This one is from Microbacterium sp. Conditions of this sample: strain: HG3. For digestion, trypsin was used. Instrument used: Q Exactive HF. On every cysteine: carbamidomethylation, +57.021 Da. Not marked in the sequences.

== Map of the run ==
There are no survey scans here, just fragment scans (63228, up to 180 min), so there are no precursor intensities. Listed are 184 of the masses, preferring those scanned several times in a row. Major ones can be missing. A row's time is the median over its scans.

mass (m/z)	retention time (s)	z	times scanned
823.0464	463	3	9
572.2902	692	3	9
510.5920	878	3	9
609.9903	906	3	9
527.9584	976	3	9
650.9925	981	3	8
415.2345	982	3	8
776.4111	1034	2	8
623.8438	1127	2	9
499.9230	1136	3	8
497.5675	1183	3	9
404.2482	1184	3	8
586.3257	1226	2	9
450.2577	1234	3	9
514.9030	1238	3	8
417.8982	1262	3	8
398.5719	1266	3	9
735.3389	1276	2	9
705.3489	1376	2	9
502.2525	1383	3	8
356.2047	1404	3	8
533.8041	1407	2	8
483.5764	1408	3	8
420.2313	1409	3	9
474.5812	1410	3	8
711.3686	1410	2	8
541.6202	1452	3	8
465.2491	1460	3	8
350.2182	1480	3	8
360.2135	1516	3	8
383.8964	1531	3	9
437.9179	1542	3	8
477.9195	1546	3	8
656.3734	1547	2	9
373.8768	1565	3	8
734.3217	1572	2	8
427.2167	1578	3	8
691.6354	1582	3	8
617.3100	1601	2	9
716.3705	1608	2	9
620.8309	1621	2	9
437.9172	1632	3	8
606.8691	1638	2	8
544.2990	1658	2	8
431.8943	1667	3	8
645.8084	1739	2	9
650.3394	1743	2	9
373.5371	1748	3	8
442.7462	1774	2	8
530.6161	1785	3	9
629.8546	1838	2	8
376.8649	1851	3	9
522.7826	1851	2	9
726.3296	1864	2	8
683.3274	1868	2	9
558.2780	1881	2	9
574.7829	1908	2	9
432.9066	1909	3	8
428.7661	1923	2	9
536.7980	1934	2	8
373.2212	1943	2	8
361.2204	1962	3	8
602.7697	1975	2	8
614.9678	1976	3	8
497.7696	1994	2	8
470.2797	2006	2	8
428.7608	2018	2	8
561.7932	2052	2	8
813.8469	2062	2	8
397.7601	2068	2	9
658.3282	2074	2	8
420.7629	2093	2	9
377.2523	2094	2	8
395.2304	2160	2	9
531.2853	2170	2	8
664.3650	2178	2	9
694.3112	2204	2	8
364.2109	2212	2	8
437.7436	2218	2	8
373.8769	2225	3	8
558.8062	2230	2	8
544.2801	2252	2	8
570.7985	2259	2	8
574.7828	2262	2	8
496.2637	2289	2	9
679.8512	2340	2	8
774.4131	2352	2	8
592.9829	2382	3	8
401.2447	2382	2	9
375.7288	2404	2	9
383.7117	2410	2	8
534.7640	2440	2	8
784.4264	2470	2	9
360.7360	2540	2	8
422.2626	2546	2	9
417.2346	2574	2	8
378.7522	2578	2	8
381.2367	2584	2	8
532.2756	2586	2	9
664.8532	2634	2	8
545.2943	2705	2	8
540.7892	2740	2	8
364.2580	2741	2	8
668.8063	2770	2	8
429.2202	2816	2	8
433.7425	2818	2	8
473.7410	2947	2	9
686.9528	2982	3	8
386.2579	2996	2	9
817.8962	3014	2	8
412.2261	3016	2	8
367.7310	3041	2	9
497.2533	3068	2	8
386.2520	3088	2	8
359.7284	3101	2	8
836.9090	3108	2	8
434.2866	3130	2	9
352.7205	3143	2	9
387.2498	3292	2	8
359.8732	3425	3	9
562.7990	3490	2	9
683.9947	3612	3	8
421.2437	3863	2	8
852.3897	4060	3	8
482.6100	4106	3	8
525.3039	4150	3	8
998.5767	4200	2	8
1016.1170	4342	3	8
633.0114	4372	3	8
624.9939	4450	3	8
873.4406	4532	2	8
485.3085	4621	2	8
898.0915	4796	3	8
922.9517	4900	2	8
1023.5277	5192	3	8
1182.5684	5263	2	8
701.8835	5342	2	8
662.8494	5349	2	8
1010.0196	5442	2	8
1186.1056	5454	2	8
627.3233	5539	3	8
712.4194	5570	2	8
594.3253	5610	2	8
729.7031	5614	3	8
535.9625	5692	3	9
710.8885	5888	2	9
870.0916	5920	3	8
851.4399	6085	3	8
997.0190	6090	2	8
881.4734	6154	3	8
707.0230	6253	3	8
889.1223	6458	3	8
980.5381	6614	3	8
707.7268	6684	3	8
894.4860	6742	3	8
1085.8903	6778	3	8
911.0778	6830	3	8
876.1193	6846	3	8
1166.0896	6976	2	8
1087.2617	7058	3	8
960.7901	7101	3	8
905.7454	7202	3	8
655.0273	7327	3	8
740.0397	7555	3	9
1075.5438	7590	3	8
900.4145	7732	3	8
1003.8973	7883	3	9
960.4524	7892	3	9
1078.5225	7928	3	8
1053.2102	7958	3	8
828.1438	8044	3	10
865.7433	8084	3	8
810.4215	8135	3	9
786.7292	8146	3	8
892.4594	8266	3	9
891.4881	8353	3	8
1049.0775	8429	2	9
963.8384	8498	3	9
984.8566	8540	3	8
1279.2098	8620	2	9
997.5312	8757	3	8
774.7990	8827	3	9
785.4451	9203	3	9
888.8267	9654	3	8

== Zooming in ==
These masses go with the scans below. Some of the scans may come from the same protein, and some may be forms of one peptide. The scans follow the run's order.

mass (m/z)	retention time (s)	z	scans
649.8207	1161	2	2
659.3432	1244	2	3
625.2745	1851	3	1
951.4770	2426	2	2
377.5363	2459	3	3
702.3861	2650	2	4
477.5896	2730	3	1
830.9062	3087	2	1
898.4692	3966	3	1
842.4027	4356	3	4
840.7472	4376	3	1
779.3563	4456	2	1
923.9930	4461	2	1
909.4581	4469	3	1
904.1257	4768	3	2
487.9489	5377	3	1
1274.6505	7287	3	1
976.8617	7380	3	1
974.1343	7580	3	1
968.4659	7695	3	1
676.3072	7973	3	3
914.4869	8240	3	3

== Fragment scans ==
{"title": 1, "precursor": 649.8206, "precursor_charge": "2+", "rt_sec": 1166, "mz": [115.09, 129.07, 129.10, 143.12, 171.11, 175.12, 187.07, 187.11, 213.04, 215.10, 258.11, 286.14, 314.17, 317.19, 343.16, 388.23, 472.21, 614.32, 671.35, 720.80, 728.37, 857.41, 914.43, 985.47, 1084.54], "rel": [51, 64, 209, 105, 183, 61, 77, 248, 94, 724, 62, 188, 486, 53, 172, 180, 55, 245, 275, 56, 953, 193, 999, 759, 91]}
Peptide: VDVAGEGGPEAAAR
Confidence: secure
Matched peaks:
- 175.12: y1
- 317.19: y3
- 388.23: y4
- 614.32: y6
- 671.35: y7
- 728.37: y8
- 857.41: y9
- 914.43: y10
- 985.47: y11
- 1084.54: y12
- 215.10: b2
- 314.17: b3
- 187.11: a2
- 129.07: internal AG
- 143.12: internal VA-CO
- 171.11: internal VA
- 187.07: internal GE
- 286.14: internal DVA
- 343.16: internal DVAG

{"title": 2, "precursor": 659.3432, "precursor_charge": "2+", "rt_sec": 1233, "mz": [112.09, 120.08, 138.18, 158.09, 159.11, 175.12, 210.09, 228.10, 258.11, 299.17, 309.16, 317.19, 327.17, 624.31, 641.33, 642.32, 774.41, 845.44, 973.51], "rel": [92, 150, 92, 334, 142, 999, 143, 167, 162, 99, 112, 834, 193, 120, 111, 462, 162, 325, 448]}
Peptide: GTSVQATDQLAAR
Confidence: probable
Matched peaks:
- 175.12: y1
- 317.19: y3
- 774.41: y7
- 845.44: y8
- 973.51: y9
- 158.09: y1-NH3
- 228.10: b3-H2O
- 327.17: b4-H2O
- 299.17: internal VQA
- 112.09: imm(R-NH3)

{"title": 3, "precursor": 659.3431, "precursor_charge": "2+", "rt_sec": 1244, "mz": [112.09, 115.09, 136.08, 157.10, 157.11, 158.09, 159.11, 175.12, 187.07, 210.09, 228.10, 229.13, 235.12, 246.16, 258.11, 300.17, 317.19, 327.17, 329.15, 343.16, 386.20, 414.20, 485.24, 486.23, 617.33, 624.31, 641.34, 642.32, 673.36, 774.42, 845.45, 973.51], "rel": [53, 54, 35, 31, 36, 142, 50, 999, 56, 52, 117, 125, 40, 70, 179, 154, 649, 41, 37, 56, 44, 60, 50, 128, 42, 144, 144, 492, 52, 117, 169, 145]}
Same precursor as scan 2 and at about the same time. Shared peaks include scan 2's y1, y3, y7, y8 and y9.
Peptide: GTSVQATDQLAAR
Confidence: secure
Matched peaks:
- 175.12: y1
- 246.16: y2
- 317.19: y3
- 673.36: y6
- 774.42: y7
- 845.45: y8
- 973.51: y9
- 157.11: y1-H2O
- 158.09: y1-NH3
- 229.13: y2-NH3
- 300.17: y3-NH3
- 228.10: b3-H2O
- 327.17: b4-H2O
- 386.20: internal SVQA
- 112.09: imm(R-NH3)

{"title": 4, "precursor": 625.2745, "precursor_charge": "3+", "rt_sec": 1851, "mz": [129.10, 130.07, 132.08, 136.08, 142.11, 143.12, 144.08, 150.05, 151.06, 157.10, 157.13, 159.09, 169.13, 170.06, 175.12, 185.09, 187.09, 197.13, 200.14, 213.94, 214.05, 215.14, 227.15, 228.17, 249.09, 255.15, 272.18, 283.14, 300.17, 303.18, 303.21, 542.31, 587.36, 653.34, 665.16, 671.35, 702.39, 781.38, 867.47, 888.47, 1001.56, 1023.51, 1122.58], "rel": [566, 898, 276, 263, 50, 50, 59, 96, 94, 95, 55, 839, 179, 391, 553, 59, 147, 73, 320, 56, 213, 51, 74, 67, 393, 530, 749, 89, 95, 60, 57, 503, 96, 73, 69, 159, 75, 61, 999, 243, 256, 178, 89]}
Peptide: unidentified

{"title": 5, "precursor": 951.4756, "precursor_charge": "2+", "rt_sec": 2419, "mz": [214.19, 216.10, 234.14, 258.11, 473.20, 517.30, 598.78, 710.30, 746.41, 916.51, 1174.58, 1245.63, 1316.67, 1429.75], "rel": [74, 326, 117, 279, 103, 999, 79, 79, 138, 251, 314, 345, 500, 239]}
Peptide: SQQELAAEEGITQPSVSK
Confidence: secure
Matched peaks:
- 234.14: y2
- 517.30: y5
- 746.41: y7
- 916.51: y9
- 1174.58: y11
- 1245.63: y12
- 1316.67: y13
- 1429.75: y14
- 216.10: b2
- 473.20: b4
- 258.11: internal QE

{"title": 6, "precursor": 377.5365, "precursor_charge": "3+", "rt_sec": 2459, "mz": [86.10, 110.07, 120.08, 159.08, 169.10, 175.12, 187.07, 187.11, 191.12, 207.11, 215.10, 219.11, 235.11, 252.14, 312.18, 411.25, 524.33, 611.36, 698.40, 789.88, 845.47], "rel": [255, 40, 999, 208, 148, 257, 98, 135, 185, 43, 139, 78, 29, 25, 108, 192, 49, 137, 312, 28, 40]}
Peptide: VDAFSSIVHR
Confidence: secure
Matched peaks:
- 175.12: y1
- 312.18: y2
- 411.25: y3
- 524.33: y4
- 611.36: y5
- 698.40: y6
- 845.47: y7
- 215.10: b2
- 187.11: a2
- 159.08: internal DA-CO
- 187.07: internal DA
- 191.12: internal AF-CO
- 207.11: internal FS-CO
- 219.11: internal AF
- 235.11: internal FS
- 86.10: imm(L/I)
- 110.07: imm(H)
- 120.08: imm(F)

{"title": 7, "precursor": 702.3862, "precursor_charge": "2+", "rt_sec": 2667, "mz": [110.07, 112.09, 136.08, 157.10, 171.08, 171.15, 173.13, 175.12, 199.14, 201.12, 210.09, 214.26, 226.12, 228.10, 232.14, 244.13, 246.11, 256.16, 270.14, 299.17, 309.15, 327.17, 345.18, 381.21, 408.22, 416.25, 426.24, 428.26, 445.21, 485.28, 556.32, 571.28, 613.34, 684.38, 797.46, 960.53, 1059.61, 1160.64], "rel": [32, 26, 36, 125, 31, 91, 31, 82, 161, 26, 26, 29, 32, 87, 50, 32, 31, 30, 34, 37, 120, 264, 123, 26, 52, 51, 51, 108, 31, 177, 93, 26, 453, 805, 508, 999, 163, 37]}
Peptide: VGSTVYIAGAGPVGR
Confidence: secure
Matched peaks:
- 175.12: y1
- 232.14: y2
- 428.26: y4
- 485.28: y5
- 556.32: y6
- 613.34: y7
- 684.38: y8
- 797.46: y9
- 960.53: y10
- 1160.64: y12
- 157.10: b2
- 244.13: b3
- 345.18: b4
- 226.12: b3-H2O
- 327.17: b4-H2O
- 426.24: b5-H2O
- 173.13: internal TV-CO
- 201.12: internal TV
- 228.10: internal GST-H2O
- 246.11: internal GST
- 112.09: imm(R-NH3)
- 136.08: imm(Y)

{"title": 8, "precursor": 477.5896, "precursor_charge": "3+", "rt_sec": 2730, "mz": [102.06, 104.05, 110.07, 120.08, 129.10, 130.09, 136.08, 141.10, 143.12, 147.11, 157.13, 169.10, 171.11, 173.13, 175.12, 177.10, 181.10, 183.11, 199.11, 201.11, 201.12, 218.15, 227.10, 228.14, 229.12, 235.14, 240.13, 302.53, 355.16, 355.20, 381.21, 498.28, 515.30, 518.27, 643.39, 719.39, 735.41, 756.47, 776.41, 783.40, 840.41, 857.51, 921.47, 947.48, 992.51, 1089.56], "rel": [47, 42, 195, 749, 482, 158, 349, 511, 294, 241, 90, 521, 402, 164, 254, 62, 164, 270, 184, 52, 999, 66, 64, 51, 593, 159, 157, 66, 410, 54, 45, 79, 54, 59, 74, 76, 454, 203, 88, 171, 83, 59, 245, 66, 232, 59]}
Peptide: IDLPAADPEKYAK
Confidence: secure
Matched peaks:
- 147.11: y1
- 218.15: y2
- 381.21: y3
- 735.41: y6
- 921.47: y8
- 992.51: y9
- 1089.56: y10
- 229.12: b2
- 129.10: y1-H2O
- 130.09: y1-NH3
- 201.12: a2
- 240.13: internal PAA
- 102.06: imm(E)
- 136.08: imm(Y)

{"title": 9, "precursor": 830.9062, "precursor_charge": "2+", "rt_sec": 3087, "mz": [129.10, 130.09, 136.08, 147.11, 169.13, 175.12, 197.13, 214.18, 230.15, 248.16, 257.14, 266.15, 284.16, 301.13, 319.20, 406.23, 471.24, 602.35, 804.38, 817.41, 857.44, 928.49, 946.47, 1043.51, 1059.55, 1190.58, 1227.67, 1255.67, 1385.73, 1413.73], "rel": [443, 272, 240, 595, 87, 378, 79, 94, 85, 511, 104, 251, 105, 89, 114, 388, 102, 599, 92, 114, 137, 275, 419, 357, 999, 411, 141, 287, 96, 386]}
Peptide: GLYHFDAGPQTLADR
Confidence: probable
Matched peaks:
- 175.12: y1
- 857.44: y8
- 928.49: y9
- 1043.51: y10
- 1190.58: y11
- 471.24: b4
- 804.38: b7
- 136.08: imm(Y)
Further peaks fit a co-eluting peptide: VFGERIDEIPVSATK (2+), giving y1 147.11, y2 248.16, y3 319.20, y4 406.23, y6 602.35, b7 817.41, b8 946.47, b9 1059.55, b11 1255.67, b13 1413.73

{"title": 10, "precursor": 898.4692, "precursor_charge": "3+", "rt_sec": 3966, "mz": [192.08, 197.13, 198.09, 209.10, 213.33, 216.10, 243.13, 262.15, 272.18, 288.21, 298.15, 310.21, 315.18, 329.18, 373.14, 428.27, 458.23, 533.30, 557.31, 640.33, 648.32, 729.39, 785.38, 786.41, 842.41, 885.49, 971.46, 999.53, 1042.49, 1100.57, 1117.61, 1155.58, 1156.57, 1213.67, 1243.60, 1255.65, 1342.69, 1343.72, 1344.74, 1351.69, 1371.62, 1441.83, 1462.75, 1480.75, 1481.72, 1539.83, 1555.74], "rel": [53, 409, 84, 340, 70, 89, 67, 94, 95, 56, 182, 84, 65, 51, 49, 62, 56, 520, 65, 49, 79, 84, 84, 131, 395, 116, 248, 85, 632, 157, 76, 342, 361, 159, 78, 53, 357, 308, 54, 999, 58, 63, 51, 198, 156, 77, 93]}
Peptide: KWLETAGVNTLEPVIAEGHDGTISR
Confidence: secure
Matched peaks:
- 262.15: y2
- 533.30: y5
- 648.32: y6
- 785.38: y7
- 842.41: y8
- 971.46: y9
- 1042.49: y10
- 1155.58: y11
- 1351.69: y13
- 1480.75: y14
- 315.18: b2
- 428.27: b3
- 557.31: b4
- 729.39: b6
- 786.41: b7
- 885.49: b8
- 999.53: b9
- 1100.57: b10
- 1213.67: b11
- 1342.69: b12
- 1462.75: y14-H2O
- 298.15: b2-NH3
- 197.13: internal PV
- 198.09: internal NT-H2O
- 216.10: internal NT
- 243.13: internal LE
- 310.21: internal PVI
- 329.18: internal NTL
- 458.23: internal NTLE

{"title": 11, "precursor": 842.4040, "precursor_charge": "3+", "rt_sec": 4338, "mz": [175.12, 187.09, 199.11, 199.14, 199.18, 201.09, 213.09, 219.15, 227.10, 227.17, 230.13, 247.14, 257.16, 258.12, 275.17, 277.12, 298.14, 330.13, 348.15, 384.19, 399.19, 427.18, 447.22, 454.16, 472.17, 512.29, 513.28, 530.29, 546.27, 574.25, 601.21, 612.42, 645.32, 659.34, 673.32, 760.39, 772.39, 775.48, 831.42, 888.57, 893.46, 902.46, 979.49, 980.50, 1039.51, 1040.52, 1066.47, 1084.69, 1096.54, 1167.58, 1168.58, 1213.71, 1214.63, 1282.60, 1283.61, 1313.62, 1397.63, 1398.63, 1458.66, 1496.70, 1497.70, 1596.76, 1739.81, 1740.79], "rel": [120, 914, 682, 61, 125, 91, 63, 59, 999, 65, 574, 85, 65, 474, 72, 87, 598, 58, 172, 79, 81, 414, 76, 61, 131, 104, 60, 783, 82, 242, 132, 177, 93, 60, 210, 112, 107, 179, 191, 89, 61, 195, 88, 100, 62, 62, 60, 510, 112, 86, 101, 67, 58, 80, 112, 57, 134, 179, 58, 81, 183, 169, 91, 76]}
Peptide: AWPEAEFVVVDDAGHAATEPGTQK
Confidence: secure
Matched peaks:
- 275.17: y2
- 530.29: y5
- 659.34: y6
- 760.39: y7
- 831.42: y8
- 902.46: y9
- 1039.51: y10
- 1096.54: y11
- 1167.58: y12
- 1282.60: y13
- 1397.63: y14
- 1496.70: y15
- 258.12: b2
- 257.16: y2-H2O
- 512.29: y5-H2O
- 1066.47: b21-H2O^2
- 230.13: a2
- 298.14: internal PEA
- 330.13: internal EAE
- 348.15: internal AEF
- 384.19: internal PGTQ
- 399.19: internal ATEP
- 427.18: internal PEAE
- 447.22: internal AEFV
- 574.25: internal PEAEF
- 673.32: internal PEAEFV
- 1040.52: y10 13C
- 1168.58: y12 13C
- 1283.61: y13 13C
- 1398.63: y14 13C

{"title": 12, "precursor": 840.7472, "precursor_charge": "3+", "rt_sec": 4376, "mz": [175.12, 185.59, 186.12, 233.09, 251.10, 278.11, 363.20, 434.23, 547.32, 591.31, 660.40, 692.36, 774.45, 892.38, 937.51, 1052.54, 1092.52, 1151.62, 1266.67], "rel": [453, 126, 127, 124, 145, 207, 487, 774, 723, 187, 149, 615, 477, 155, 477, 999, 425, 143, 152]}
Peptide: KYEGLTPSTDYNVDYNLLASTR
Confidence: secure
Matched peaks:
- 175.12: y1
- 363.20: y3
- 434.23: y4
- 547.32: y5
- 660.40: y6
- 774.45: y7
- 937.51: y8
- 1052.54: y9
- 1151.62: y10
- 591.31: b5
- 692.36: b6
- 1092.52: b10
- 278.11: internal YN

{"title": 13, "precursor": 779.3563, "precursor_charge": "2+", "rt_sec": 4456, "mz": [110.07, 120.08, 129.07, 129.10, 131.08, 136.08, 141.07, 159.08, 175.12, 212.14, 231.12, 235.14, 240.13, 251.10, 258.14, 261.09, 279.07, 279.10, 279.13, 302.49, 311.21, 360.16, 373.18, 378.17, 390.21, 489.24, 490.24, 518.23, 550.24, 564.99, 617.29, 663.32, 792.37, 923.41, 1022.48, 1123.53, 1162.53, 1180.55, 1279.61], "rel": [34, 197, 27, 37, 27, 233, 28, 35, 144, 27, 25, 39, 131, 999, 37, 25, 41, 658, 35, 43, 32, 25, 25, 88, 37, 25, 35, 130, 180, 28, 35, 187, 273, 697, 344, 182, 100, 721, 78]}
Peptide: DYVGTVMELCQSR
Confidence: secure
Matched peaks:
- 175.12: y1
- 390.21: y3
- 550.24: y4
- 663.32: y5
- 792.37: y6
- 923.41: y7
- 1022.48: y8
- 1123.53: y9
- 1180.55: y10
- 1279.61: y11
- 279.10: b2
- 378.17: b3
- 1162.53: y10-H2O
- 261.09: b2-H2O
- 360.16: b3-H2O
- 518.23: b5-H2O
- 617.29: b6-H2O
- 251.10: a2
- 131.08: internal GT-CO
- 141.07: internal GT-H2O
- 159.08: internal GT
- 231.12: internal VM
- 240.13: internal VGT-H2O
- 258.14: internal VGT
- 136.08: imm(Y)

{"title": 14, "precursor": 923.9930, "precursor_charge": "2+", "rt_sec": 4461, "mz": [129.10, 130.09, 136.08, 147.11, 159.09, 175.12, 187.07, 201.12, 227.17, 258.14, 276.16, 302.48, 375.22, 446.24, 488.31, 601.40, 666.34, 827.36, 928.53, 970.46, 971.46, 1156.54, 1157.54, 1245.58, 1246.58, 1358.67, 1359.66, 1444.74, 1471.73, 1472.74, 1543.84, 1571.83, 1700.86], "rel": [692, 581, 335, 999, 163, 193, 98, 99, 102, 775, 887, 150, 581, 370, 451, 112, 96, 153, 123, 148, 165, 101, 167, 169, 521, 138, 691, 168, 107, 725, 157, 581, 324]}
Peptide: TGEGNRPDAFSLLLVEK with an M+1 precursor
Confidence: probable
Matched peaks:
- 147.11: y1
- 276.16: y2
- 375.22: y3
- 488.31: y4
- 601.40: y5
- 827.36: b8
- 1245.58: b12
- 1358.67: b13
- 1471.73: b14
- 129.10: y1-H2O
- 130.09: y1-NH3
- 258.14: y2-H2O
- 187.07: internal GE
- 201.12: internal SL
- 227.17: internal LL
- 1246.58: b12 13C
- 1359.66: b13 13C
- 1472.74: b14 13C

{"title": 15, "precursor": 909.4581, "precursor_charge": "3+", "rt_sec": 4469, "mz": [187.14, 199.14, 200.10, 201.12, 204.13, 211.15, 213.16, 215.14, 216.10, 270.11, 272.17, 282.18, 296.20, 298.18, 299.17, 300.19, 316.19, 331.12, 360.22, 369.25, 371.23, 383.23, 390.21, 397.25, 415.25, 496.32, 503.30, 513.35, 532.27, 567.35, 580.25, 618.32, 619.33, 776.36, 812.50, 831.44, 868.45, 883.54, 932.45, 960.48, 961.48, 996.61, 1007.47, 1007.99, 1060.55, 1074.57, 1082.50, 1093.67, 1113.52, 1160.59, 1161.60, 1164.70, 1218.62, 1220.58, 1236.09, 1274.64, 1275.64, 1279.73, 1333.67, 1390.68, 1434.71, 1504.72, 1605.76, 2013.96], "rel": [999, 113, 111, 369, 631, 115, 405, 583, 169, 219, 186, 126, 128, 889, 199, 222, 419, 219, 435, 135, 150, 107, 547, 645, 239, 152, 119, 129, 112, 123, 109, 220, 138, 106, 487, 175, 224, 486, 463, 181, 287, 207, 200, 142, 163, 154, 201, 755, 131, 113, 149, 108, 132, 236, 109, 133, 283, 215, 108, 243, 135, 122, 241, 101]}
Peptide: TLTVVAQPGDYFTLCKPGM(+15.99)VGDGVGK
Confidence: probable
Matched peaks:
- 204.13: y2
- 360.22: y4
- 532.27: y6
- 932.45: y10
- 1060.55: y11
- 1220.58: y12
- 1333.67: y13
- 1434.71: y14
- 2013.96: y19
- 1007.47: y19^2
- 215.14: b2
- 316.19: b3
- 415.25: b4
- 868.45: y10-CH4SO
- 298.18: b3-H2O
- 397.25: b4-H2O
- 496.32: b5-H2O
- 567.35: b6-H2O
- 1274.64: b12-H2O
- 1275.64: b12-NH3
- 187.14: a2
- 199.14: internal VV
- 200.10: internal AQ
- 201.12: internal TV
- 270.11: internal PGD
- 282.18: internal TVV-H2O
- 299.17: internal VAQ
- 300.19: internal TVV
- 371.23: internal TVVA
Further peaks fit a co-eluting peptide: VITNDGGSIENVDIWGK (2+), giving b2 213.16, y3 390.21, y4 503.30, y5 618.32, y7 831.44, y8 960.48, y10 1160.59

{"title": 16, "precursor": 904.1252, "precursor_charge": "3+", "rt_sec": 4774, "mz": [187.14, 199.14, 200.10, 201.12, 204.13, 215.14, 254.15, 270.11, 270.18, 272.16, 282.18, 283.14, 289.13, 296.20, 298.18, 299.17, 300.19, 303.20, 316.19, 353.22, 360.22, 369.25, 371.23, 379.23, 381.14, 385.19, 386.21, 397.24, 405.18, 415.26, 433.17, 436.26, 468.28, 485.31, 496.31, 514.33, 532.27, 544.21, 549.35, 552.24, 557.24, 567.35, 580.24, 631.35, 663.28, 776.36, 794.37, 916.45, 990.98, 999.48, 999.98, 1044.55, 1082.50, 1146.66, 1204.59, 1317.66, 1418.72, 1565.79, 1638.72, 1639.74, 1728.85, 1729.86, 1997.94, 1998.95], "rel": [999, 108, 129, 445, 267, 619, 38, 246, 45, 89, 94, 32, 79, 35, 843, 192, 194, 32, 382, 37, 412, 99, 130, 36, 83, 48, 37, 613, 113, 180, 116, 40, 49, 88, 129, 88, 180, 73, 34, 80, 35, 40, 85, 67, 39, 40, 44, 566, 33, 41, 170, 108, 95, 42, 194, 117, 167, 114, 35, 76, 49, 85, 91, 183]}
Against scan 15, this peptide measures about 16.00 Da lighter. Recurring here: scan 15's b2, b3, b4, y2, y4 and y6. Moved by the same mass: that scan's y10 to 916.45, y11 to 1044.55, y12 to 1204.59, y13 to 1317.66, y14 to 1418.72.
Peptide: TLTVVAQPGDYFTLCKPGMVGDGVGK
Confidence: secure
Matched peaks:
- 204.13: y2
- 303.20: y3
- 360.22: y4
- 532.27: y6
- 631.35: y7
- 916.45: y10
- 1044.55: y11
- 1204.59: y12
- 1317.66: y13
- 1418.72: y14
- 1565.79: y15
- 1728.85: y16
- 1997.94: y19
- 999.48: y19^2
- 215.14: b2
- 316.19: b3
- 415.26: b4
- 514.33: b5
- 990.98: y19-NH3^2
- 298.18: b3-H2O
- 397.24: b4-H2O
- 496.31: b5-H2O
- 567.35: b6-H2O
- 187.14: a2
- 199.14: internal VV
- 200.10: internal AQ
- 201.12: internal TV
- 270.11: internal PGD
- 270.18: internal VVA
- 282.18: internal TVV-H2O
- 283.14: internal QPG
- 289.13: internal CK
- 299.17: internal VAQ
- 300.19: internal TVV
- 371.23: internal TVVA
- 385.19: internal PGMV
- 433.17: internal PGDY
- 557.24: internal PGMVGD
- 580.24: internal PGDYF
- 1729.86: y16 13C
- 1998.95: y19 13C

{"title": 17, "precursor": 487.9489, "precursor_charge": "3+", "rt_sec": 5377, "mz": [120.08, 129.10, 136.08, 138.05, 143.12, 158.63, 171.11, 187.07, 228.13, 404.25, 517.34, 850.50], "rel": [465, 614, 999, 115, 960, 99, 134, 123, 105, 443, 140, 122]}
Peptide: GLGVGEVGYLITGVK
Confidence: probable
Matched peaks:
- 404.25: y4
- 517.34: y5
- 850.50: y8
- 171.11: b2
- 228.13: b3
- 129.10: y1-H2O
- 143.12: a2
- 187.07: internal GE
- 136.08: imm(Y)

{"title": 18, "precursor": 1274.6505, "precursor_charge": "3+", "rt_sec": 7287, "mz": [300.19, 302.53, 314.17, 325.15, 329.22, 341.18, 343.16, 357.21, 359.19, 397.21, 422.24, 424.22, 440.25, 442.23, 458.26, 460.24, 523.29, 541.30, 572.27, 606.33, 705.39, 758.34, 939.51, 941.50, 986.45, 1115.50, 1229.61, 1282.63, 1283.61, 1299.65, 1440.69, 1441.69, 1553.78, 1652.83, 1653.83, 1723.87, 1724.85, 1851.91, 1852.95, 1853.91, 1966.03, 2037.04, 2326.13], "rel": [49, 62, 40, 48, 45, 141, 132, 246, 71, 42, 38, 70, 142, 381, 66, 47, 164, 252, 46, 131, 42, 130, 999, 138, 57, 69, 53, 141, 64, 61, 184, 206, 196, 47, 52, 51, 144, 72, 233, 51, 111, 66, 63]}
Peptide: SAVVTTPMITEADIDEIALGAAVLGTGGGGDPHVGSLMAK
Confidence: probable
Matched peaks:
- 606.33: y6
- 705.39: y7
- 939.51: y9
- 1282.63: y14
- 1440.69: y16
- 1553.78: y17
- 1652.83: y18
- 1723.87: y19
- 1851.91: y21
- 357.21: b4
- 458.26: b5
- 1724.85: y36-NH3^2
- 440.25: b5-H2O
- 541.30: b6-H2O
- 329.22: a4
- 300.19: internal VVT
- 314.17: internal EIA
- 1441.69: y16 13C
- 1653.83: y18 13C

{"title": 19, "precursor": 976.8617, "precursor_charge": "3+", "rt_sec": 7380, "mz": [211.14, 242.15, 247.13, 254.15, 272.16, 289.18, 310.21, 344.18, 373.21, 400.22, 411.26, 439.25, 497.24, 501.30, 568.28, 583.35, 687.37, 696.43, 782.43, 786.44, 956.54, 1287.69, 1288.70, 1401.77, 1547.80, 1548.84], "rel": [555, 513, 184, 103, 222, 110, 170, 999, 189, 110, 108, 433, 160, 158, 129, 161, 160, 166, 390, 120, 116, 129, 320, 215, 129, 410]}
Peptide: unidentified

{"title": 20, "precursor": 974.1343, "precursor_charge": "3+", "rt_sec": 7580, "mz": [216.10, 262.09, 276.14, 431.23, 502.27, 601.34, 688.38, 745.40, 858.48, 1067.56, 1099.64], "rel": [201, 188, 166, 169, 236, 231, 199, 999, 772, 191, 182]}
Peptide: M(+15.99)NSVSGSSESESISQFFQILGSVAQQR with an M+1 precursor
Confidence: probable
Matched peaks:
- 431.23: y3
- 502.27: y4
- 601.34: y5
- 688.38: y6
- 745.40: y7
- 858.48: y8
- 262.09: b2
- 216.10: internal SQ
- 276.14: internal QF

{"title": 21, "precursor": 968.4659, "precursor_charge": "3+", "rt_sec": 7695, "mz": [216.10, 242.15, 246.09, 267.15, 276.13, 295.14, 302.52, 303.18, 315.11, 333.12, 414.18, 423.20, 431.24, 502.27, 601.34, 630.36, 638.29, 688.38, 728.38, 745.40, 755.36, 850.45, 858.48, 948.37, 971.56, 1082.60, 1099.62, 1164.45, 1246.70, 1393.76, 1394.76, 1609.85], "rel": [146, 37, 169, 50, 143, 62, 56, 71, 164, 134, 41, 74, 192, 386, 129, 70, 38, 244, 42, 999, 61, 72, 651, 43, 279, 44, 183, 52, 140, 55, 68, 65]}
Peptide: MNSVSGSSESESISQFFQILGSVAQQR
Confidence: secure
Matched peaks:
- 303.18: y2
- 431.24: y3
- 502.27: y4
- 601.34: y5
- 688.38: y6
- 745.40: y7
- 858.48: y8
- 971.56: y9
- 1099.62: y10
- 1246.70: y11
- 1393.76: y12
- 246.09: b2
- 333.12: b3
- 728.38: y7-NH3
- 1082.60: y10-NH3
- 315.11: b3-H2O
- 414.18: b4-H2O
- 948.37: b10-H2O
- 1164.45: b12-H2O
- 216.10: internal SQ
- 242.15: internal QI
- 267.15: internal FF-CO
- 276.13: internal QF
- 295.14: internal FF
- 423.20: internal QFF
- 1394.76: y12 13C

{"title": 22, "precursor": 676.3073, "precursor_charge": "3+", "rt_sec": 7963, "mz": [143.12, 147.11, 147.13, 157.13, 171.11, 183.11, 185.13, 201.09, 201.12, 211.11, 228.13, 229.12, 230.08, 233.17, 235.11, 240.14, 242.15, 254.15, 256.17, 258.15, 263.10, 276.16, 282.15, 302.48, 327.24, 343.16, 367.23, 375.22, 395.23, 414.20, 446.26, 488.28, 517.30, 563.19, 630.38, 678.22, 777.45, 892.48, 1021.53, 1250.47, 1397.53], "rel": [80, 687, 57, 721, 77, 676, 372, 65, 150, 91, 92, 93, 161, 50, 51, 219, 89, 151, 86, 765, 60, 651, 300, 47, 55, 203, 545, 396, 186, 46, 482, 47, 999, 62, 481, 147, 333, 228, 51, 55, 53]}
Peptide: no peptide assigned

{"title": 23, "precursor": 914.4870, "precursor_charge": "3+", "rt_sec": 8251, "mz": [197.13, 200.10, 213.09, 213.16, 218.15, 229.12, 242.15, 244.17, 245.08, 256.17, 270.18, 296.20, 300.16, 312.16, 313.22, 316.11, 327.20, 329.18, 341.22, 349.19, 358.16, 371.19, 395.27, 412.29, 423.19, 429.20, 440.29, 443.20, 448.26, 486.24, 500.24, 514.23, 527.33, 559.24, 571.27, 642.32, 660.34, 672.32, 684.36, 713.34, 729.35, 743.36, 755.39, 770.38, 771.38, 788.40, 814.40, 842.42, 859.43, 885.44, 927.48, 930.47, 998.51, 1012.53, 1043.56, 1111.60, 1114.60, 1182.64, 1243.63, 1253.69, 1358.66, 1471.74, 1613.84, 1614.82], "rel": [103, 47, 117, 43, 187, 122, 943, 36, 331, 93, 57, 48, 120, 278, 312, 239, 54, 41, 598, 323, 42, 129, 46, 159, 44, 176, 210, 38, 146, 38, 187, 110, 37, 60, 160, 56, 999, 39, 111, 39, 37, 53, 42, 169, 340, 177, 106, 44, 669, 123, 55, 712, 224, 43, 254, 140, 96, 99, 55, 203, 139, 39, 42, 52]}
Peptide: unidentified

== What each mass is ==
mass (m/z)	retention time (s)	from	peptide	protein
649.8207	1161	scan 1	VDVAGEGGPEAAAR	tilS
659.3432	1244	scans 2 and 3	GTSVQATDQLAAR	-
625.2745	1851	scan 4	unlabelled	-
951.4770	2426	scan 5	SQQELAAEEGITQPSVSK	SatD family protein (A0ACD4BA22)
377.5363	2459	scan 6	VDAFSSIVHR	lepA
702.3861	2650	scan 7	VGSTVYIAGAGPVGR	-
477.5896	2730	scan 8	IDLPAADPEKYAK	lepA
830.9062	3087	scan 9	GLYHFDAGPQTLADR	-
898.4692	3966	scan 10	KWLETAGVNTLEPVIAEGHDGTISR	-
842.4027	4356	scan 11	AWPEAEFVVVDDAGHAATEPGTQK	-
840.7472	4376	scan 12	KYEGLTPSTDYNVDYNLLASTR	-
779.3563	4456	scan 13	DYVGTVMELCQSR	lepA
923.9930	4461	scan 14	TGEGNRPDAFSLLLVEK with an M+1 precursor	Acyl-CoA dehydrogenase family protein (A0AAJ6APV2)
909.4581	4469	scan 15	TLTVVAQPGDYFTLCKPGM(+15.99)VGDGVGK	-
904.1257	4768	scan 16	TLTVVAQPGDYFTLCKPGMVGDGVGK	-
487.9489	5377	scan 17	GLGVGEVGYLITGVK	lepA
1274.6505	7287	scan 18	SAVVTTPMITEADIDEIALGAAVLGTGGGGDPHVGSLMAK	-
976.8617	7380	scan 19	unlabelled	-
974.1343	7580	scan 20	M(+15.99)NSVSGSSESESISQFFQILGSVAQQR with an M+1 precursor	-
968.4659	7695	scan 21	MNSVSGSSESESISQFFQILGSVAQQR	-
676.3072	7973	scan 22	unlabelled	-
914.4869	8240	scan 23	unlabelled	-

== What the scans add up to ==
- Scans 6, 8, 13 and 17: 4 peptides of Elongation factor 4 (lepA, A0AAJ5VDQ4, Microbacterium maritypicum). These scans cover residues 147-159, 263-277, 427-439 and 507-516 of its 617 residues.